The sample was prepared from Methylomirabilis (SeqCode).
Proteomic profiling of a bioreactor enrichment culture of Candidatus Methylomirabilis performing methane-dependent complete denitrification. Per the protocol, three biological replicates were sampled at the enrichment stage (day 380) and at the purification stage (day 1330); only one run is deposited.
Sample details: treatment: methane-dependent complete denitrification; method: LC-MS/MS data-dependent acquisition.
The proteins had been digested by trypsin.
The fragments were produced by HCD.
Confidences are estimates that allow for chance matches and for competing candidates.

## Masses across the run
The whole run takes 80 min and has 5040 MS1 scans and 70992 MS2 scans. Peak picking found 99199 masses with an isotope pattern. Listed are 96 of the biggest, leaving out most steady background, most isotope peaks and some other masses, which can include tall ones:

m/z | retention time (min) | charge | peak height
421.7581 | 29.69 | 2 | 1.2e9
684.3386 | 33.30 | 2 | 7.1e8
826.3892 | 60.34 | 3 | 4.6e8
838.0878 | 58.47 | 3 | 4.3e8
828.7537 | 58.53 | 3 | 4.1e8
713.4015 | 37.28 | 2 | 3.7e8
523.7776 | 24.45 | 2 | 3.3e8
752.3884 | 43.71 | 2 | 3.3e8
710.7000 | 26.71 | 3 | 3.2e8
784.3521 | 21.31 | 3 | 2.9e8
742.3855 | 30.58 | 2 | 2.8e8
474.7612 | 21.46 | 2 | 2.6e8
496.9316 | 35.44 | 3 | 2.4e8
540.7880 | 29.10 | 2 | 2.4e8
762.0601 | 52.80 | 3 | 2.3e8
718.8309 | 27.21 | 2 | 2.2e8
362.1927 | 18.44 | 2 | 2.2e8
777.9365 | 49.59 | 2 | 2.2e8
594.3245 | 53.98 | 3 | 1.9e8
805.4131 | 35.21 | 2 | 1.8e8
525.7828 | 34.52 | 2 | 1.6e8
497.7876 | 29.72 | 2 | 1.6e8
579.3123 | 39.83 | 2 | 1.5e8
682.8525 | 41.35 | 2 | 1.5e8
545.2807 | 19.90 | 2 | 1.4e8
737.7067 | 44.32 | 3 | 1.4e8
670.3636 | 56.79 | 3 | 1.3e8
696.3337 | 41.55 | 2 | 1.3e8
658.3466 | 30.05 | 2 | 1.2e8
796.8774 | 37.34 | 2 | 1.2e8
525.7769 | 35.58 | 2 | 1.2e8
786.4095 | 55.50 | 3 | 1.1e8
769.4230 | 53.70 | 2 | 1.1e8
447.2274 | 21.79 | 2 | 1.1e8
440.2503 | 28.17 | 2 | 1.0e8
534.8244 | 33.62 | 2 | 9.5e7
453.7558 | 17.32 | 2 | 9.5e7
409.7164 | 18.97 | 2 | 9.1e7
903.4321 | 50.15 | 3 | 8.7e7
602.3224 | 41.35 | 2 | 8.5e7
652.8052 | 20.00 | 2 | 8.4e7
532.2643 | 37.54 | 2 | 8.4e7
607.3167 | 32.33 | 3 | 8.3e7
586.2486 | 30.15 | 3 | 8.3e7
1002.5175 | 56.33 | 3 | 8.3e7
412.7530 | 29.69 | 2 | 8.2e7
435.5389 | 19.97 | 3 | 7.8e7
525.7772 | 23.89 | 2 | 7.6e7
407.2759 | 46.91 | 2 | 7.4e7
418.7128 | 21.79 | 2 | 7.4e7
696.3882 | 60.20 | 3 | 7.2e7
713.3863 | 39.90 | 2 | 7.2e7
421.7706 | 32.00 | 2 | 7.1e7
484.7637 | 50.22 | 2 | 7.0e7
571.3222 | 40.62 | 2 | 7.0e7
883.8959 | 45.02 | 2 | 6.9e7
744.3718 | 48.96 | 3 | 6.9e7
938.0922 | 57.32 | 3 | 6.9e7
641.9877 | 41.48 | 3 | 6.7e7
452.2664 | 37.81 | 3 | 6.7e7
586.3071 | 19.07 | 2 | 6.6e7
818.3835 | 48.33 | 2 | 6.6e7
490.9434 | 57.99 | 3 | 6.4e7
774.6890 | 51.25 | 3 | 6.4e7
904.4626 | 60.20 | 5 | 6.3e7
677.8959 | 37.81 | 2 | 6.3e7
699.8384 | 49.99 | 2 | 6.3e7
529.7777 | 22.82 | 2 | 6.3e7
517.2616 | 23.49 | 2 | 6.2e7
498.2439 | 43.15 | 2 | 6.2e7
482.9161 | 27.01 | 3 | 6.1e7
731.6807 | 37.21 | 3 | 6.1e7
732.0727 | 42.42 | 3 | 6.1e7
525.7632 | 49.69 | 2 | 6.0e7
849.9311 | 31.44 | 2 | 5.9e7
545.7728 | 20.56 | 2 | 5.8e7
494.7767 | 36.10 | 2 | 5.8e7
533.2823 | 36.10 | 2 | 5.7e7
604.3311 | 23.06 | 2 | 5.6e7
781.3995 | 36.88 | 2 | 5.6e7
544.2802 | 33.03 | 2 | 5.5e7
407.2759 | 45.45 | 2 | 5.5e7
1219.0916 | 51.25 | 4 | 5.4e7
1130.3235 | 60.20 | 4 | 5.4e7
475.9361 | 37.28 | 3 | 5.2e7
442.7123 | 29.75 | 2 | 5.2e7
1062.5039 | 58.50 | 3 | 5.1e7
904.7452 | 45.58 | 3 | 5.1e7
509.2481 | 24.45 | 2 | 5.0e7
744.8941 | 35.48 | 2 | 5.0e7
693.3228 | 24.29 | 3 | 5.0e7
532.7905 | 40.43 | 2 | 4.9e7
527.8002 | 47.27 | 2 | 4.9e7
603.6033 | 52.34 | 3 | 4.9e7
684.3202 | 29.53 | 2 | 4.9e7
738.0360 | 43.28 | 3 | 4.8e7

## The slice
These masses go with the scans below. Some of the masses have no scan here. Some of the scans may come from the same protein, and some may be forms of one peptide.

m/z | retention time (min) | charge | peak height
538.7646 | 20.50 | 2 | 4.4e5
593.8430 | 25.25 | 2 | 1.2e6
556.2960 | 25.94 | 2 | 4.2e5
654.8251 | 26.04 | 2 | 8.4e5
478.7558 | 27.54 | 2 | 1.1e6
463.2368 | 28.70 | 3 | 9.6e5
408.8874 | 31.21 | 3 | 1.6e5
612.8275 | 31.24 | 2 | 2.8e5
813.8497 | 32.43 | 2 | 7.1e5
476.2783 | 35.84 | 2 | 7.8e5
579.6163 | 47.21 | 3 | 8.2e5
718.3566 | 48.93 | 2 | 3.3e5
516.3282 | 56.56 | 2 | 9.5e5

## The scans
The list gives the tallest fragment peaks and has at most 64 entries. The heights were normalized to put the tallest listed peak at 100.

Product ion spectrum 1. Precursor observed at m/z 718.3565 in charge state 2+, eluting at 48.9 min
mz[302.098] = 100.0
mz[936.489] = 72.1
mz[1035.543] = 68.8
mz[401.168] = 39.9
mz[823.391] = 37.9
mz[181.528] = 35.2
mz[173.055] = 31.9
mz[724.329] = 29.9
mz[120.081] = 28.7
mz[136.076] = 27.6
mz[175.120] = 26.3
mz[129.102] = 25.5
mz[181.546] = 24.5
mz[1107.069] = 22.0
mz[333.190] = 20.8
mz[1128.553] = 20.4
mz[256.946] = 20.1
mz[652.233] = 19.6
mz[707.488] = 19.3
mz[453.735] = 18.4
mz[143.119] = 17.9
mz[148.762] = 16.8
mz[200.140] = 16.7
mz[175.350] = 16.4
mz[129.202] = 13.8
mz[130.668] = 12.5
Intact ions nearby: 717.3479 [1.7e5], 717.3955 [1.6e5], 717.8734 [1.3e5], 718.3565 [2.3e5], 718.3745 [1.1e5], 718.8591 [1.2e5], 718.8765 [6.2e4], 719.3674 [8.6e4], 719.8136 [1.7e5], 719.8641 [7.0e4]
Peaks accounted for: y1 = 175.120 | y3 = 333.190 | y6 = 724.329 | y7 = 823.391 | y8 = 936.489 | y9 = 1035.543 | b2 = 173.055 | b3 = 302.098 | b4 = 401.168 | imm F = 120.081
Peptide: DGEVVIVDEFTGR [99%]

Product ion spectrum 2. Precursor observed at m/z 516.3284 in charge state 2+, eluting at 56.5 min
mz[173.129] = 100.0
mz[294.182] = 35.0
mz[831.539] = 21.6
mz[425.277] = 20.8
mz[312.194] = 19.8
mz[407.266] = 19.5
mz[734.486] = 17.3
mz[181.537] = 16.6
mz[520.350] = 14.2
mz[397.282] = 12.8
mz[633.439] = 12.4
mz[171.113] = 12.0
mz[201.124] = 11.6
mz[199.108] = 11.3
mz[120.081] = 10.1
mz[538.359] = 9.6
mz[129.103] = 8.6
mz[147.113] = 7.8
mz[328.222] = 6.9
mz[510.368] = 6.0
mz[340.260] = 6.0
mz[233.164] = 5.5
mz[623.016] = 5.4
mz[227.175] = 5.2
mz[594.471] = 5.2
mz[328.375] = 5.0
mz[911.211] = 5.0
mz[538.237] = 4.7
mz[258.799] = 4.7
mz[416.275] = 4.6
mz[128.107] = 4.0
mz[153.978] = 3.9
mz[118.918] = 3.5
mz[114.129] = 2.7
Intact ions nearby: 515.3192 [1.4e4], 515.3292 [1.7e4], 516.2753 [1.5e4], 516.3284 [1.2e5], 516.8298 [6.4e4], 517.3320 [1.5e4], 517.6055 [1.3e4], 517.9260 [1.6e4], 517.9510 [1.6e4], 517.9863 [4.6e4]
Peaks accounted for: y1 = 147.113 | y2 = 294.182 | y3 = 407.266 | y4 = 520.350 | y5 = 633.439 | y6 = 734.486 | y7 = 831.539 | y7(2+) = 416.275 | b2 = 201.124 | y1-H2O = 129.103 | a2 = 173.129 | int(PT-CO) = 171.113 | int(PT) = 199.108 | int(IL) = 227.175 | int(IPT) = 312.194 | int(TIL) = 328.222 | int(ILL) = 340.260 | int(IPTI) = 425.277 | int(PTILL) = 538.359 | imm F = 120.081
Peptide: SIPTILLFK [99%]

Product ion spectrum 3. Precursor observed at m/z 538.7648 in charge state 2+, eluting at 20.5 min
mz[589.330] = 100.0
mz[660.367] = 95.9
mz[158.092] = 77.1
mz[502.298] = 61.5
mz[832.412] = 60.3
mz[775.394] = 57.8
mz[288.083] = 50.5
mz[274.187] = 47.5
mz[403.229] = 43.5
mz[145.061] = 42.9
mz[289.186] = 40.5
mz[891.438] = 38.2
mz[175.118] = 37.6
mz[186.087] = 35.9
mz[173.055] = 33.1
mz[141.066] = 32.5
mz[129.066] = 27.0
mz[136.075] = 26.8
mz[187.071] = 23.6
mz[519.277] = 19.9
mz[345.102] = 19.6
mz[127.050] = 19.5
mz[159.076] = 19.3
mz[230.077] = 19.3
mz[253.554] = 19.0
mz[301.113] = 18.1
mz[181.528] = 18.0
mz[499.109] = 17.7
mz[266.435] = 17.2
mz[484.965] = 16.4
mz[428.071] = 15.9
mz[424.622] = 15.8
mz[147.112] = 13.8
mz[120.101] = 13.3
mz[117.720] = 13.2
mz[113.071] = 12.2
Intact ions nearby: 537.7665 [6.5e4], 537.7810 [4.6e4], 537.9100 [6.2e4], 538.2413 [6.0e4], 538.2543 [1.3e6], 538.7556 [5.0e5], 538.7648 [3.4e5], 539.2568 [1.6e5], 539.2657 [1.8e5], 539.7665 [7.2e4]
Peaks accounted for: y1 = 175.118 | y2 = 274.187 | y3 = 403.229 | y4 = 502.298 | y5 = 589.330 | y6 = 660.367 | y7 = 775.394 | y8 = 832.412 | b2 = 129.066 | y1-NH3 = 158.092 | int(AS-H2O) = 141.066 | int(GD-CO) = 145.061 | int(AS) = 159.076 | int(GD) = 173.055 | int(DA) = 187.071
Peptide: AGNGDASVEVR isolated at M+2 [99%]

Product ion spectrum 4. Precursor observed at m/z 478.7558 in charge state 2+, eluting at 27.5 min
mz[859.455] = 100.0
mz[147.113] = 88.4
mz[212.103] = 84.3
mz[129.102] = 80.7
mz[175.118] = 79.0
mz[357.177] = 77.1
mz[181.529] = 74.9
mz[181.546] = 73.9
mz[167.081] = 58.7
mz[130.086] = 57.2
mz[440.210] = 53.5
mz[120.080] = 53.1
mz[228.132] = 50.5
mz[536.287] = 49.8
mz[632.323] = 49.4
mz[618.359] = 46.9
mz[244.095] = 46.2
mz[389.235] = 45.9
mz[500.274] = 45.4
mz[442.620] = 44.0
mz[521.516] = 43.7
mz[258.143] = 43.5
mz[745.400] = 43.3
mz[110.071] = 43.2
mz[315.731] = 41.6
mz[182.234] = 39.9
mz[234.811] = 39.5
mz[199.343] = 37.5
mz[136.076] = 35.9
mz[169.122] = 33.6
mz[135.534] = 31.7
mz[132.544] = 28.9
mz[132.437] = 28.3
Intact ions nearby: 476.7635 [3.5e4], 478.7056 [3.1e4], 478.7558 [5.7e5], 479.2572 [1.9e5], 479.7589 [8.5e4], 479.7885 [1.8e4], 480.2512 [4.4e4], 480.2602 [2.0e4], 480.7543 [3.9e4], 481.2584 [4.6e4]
Peaks accounted for: y1 = 147.113 | y3 = 389.235 | y5 = 632.323 | y6 = 745.400 | y7 = 859.455 | b2 = 212.103 | b4 = 440.210 | y1-H2O = 129.102 | y1-NH3 = 130.086 | y2-H2O = 258.143 | y4-NH3 = 500.274 | int(LDQ) = 357.177
Peptide: PNLDQLEK [99%]

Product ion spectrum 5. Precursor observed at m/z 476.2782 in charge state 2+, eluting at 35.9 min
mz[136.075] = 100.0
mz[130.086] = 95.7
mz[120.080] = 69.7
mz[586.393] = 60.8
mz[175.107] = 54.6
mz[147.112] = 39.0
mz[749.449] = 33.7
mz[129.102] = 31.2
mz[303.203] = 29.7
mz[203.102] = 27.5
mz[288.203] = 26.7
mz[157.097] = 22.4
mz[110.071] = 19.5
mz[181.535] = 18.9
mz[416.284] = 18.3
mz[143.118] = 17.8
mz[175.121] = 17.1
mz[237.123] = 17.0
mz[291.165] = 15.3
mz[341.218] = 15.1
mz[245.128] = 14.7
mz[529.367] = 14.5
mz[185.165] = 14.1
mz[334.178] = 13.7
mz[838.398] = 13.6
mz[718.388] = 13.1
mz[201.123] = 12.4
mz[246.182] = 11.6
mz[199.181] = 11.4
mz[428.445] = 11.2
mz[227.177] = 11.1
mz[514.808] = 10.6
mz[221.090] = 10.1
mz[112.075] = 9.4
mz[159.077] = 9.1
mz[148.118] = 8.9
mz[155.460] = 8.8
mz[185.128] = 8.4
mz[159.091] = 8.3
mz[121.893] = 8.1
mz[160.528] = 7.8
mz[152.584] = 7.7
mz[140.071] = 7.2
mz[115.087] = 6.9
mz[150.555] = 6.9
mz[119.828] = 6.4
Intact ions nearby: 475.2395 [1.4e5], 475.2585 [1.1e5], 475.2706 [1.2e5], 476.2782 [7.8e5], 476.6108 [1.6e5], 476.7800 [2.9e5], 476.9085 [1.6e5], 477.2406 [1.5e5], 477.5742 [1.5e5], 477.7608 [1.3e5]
Peaks accounted for: y1 = 147.112 | y2 = 246.182 | y3 = 303.203 | y4 = 416.284 | y5 = 529.367 | y6 = 586.393 | y7 = 749.449 | b2 = 203.102 | y1-H2O = 129.102 | y1-NH3 = 130.086 | a2 = 175.107 | int(GV) = 157.097 | int(LI-CO) = 199.181 | int(YG) = 221.090 | int(LI) = 227.177 | int(YGL) = 334.178 | int(GLIG) = 341.218 | imm Y = 136.075 | y1 M+1 = 148.118
Peptide: TTYGLIGVK [99%]

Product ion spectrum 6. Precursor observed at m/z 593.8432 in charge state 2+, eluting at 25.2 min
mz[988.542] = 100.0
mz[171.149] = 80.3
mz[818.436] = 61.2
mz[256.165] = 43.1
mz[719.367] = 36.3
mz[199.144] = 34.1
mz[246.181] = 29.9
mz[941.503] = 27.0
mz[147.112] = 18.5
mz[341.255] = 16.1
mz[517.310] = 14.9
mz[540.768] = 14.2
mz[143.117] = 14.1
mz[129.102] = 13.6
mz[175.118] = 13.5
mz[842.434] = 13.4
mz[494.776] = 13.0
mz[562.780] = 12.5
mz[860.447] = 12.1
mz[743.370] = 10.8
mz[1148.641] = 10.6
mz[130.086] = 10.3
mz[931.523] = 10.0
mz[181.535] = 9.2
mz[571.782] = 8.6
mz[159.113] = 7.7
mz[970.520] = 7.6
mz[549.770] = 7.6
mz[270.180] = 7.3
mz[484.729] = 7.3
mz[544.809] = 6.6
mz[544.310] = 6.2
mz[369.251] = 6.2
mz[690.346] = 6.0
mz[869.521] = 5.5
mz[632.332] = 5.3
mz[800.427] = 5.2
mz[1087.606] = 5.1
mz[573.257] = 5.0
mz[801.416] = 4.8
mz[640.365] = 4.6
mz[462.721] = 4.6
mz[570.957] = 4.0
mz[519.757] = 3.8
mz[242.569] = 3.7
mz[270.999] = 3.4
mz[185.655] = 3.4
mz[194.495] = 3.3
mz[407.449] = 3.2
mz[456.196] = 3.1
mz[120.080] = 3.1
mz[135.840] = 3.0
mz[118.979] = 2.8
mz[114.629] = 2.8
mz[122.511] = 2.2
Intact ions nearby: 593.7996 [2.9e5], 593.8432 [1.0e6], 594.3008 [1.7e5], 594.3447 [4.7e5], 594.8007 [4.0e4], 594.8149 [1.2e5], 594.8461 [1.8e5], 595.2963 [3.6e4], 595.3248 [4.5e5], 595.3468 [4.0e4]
Peaks accounted for: y1 = 147.112 | y2 = 246.181 | y4 = 517.310 | y5 = 632.332 | y6 = 719.367 | y7 = 818.436 | y8 = 931.523 | y9 = 988.542 | y9(2+) = 494.776 | y10 = 1087.606 | y10(2+) = 544.310 | b2 = 199.144 | b3 = 256.165 | b4 = 369.251 | b9 = 941.503 | y1-H2O = 129.102 | y1-NH3 = 130.086 | y7-H2O = 800.427 | y7-NH3 = 801.416 | y9-H2O = 970.520 | a2 = 171.149 | a4 = 341.255 | int(VGI) = 270.180 | y10(2+) M+1 = 544.809
Peptide: VVGIVSDRDVK [99%]

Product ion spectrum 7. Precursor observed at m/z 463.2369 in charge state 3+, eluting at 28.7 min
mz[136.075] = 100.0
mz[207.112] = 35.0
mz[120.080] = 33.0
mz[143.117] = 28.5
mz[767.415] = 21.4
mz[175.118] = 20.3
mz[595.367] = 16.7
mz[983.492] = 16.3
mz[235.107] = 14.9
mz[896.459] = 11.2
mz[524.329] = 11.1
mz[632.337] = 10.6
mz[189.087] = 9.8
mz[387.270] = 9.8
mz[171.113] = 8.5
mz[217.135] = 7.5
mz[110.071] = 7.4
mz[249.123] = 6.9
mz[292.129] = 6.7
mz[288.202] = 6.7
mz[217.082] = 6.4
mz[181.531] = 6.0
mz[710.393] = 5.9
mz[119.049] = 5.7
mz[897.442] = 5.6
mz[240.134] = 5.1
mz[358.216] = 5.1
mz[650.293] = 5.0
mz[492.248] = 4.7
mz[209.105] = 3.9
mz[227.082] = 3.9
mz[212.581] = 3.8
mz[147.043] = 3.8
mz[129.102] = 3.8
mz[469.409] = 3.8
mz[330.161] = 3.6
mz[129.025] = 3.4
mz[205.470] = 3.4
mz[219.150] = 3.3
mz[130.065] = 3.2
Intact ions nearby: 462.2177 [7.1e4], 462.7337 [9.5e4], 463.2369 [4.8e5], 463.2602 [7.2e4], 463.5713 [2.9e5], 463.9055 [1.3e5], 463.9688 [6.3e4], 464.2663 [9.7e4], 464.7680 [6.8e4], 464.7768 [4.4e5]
Peaks accounted for: y1 = 175.118 | y2 = 288.202 | y3 = 387.270 | y4 = 524.329 | y5 = 595.367 | y6 = 710.393 | y7 = 767.415 | y8 = 896.459 | y9 = 983.492 | b2 = 235.107 | b3 = 292.129 | b5 = 492.248 | a2 = 207.112 | int(GL-CO) = 143.117 | int(GL) = 171.113 | int(SE-CO) = 189.087 | int(AH) = 209.105 | int(SE) = 217.082 | imm H = 110.071 | imm Y = 136.075
Peptide: YAGLSEGDAHVIR [99%]

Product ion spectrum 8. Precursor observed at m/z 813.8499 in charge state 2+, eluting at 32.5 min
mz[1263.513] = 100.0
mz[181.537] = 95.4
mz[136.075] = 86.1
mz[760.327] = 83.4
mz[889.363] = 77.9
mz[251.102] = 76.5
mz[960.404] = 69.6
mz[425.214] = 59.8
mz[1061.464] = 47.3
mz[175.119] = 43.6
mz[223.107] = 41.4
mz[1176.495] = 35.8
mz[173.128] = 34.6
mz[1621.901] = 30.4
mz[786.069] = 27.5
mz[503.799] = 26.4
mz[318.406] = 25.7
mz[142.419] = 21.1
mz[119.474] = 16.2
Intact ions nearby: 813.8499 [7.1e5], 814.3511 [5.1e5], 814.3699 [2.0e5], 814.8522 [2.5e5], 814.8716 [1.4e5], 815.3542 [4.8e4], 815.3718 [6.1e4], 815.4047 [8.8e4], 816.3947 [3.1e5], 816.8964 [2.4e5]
Peaks accounted for: y1 = 175.119 | y3 = 425.214 | y6 = 760.327 | y7 = 889.363 | y8 = 960.404 | y9 = 1061.464 | y10 = 1176.495 | y11 = 1263.513 | b2 = 251.102 | a2 = 223.107 | imm Y = 136.075
Peptide: YSISDTAEYGDYSR [99%]

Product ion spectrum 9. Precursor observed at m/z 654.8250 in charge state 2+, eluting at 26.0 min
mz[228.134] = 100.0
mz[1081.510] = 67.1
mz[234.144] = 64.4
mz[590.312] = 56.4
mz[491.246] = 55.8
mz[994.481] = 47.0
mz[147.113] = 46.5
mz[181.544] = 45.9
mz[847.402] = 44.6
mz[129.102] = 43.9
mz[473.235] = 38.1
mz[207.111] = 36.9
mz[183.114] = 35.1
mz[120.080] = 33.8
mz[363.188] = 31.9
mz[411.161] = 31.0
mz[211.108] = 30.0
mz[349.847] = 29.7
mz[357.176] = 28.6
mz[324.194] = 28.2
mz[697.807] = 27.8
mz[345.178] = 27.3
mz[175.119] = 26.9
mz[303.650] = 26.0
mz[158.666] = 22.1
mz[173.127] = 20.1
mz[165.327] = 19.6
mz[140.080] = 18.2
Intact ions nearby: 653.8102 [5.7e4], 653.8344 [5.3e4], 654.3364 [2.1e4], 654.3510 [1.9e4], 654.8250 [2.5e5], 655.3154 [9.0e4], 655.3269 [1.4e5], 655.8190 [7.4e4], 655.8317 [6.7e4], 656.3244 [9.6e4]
Peaks accounted for: y1 = 147.113 | y2 = 234.144 | y3 = 363.188 | y4 = 491.246 | y5 = 590.312 | y8 = 994.481 | y9 = 1081.510 | b2 = 228.134 | y1-H2O = 129.102 | y3-H2O = 345.178 | y4-H2O = 473.235 | b2-NH3 = 211.108 | int(EQV) = 357.176 | imm F = 120.080
Peptide: INSFEQVQESK [99%]

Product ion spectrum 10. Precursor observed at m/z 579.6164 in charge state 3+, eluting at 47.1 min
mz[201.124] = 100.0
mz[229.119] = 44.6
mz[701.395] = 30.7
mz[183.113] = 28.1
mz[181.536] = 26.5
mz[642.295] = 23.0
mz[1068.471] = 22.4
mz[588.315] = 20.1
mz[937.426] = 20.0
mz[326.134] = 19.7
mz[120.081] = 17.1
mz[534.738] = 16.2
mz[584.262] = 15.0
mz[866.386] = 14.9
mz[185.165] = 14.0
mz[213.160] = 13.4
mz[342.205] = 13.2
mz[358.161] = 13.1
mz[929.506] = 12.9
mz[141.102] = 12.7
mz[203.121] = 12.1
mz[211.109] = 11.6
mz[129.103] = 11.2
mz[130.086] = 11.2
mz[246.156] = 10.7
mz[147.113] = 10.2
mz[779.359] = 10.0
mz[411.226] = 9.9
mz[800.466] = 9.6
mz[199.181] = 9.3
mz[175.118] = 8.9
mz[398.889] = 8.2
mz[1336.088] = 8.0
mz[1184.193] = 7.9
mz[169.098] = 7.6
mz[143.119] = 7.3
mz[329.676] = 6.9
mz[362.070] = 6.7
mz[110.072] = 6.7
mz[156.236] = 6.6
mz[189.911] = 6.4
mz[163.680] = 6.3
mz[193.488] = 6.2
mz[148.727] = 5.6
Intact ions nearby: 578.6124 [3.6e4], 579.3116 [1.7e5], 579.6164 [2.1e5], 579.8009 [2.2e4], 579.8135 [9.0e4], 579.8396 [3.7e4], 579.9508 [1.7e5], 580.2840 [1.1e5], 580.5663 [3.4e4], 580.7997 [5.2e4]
Peaks accounted for: y1 = 147.113 | y6 = 642.295 | y7 = 779.359 | y8 = 866.386 | y9 = 937.426 | y10 = 1068.471 | y10(2+) = 534.738 | y11(2+) = 584.262 | b2 = 229.119 | y1-H2O = 129.103 | y1-NH3 = 130.086 | b2-H2O = 211.109 | b3-H2O = 326.134 | a2 = 201.124 | int(IV-CO) = 185.165 | int(IV) = 213.160 | int(DLI) = 342.205 | imm H = 110.072
Peptide: EVDLIVMASHGYSGMK [99%]

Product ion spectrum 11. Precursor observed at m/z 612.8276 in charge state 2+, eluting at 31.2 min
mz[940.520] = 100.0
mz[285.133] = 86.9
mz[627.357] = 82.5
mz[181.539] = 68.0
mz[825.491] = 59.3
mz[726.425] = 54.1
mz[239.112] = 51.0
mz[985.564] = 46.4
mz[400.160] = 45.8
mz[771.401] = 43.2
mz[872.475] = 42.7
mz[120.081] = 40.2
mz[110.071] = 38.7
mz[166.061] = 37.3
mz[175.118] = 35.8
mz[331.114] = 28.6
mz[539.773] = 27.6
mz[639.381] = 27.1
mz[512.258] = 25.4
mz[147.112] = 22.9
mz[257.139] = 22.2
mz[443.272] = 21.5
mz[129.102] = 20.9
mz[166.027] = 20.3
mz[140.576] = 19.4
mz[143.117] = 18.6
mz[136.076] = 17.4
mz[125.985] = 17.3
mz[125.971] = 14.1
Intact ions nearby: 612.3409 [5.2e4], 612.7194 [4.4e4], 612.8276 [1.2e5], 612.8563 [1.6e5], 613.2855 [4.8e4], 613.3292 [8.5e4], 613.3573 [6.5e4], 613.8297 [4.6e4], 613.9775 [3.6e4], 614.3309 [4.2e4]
Peaks accounted for: y1 = 175.118 | y6 = 627.357 | y7 = 726.425 | y8 = 825.491 | y9 = 940.520 | b2 = 285.133 | b3 = 400.160 | a2 = 257.139 | imm H = 110.071 | imm F = 120.081
Peptide: FHDVVGPLGQR [99%]

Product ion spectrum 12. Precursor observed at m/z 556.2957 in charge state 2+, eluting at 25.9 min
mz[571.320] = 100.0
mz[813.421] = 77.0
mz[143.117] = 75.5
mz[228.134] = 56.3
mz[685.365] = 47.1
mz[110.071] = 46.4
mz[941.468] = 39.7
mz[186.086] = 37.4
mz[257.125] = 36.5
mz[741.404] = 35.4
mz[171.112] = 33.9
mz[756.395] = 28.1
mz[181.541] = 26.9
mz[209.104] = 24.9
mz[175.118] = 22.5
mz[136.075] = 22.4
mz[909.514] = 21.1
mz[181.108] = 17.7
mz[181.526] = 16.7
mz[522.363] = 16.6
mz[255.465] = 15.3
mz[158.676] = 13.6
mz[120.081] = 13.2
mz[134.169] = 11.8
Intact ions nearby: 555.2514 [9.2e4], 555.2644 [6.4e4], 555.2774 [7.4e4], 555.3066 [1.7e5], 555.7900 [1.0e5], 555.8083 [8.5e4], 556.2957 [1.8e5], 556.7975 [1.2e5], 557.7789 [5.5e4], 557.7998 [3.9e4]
Peaks accounted for: y1 = 175.118 | y5 = 571.320 | y6 = 685.365 | y7 = 756.395 | y8 = 813.421 | y10 = 941.468 | b2 = 171.112 | b3 = 228.134 | a2 = 143.117 | int(AN) = 186.086 | int(GAGA) = 257.125
Peptide: GLGAGANPEIGR [99%]

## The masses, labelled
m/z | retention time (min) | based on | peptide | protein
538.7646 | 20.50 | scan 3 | AGNGDASVEVR isolated at M+2 | dnaK
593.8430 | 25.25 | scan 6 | VVGIVSDRDVK | CBS domain containing membrane protein (D5MMV1)
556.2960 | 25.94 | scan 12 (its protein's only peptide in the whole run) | GLGAGANPEIGR | ftsZ (rests on one peptide)
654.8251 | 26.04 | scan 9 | INSFEQVQESK | Nitrate reductase (A0A564ZH70)
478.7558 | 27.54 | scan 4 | PNLDQLEK | Glycosyl transferase (A0A564ZKA9)
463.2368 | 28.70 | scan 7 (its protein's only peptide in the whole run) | YAGLSEGDAHVIR | Carbonic anhydrase (D5MMY2) (rests on one peptide)
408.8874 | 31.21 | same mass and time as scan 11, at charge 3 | FHDVVGPLGQR | Putative dihydroorotate dehydrogenase electron transfer subunit (Modular protein) (D5MK39)
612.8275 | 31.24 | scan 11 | FHDVVGPLGQR | Putative dihydroorotate dehydrogenase electron transfer subunit (Modular protein) (D5MK39)
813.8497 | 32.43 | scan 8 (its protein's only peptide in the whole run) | YSISDTAEYGDYSR | ilvC (rests on one peptide)
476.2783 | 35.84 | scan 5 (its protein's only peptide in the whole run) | TTYGLIGVK | rpsC (rests on one peptide)
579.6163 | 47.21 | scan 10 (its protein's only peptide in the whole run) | EVDLIVMASHGYSGMK | UspA protein (A0A564ZPC4) (rests on one peptide)
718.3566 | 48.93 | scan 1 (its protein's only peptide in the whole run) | DGEVVIVDEFTGR | secA (rests on one peptide)
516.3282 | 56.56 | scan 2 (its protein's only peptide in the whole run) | SIPTILLFK | trxA (rests on one peptide)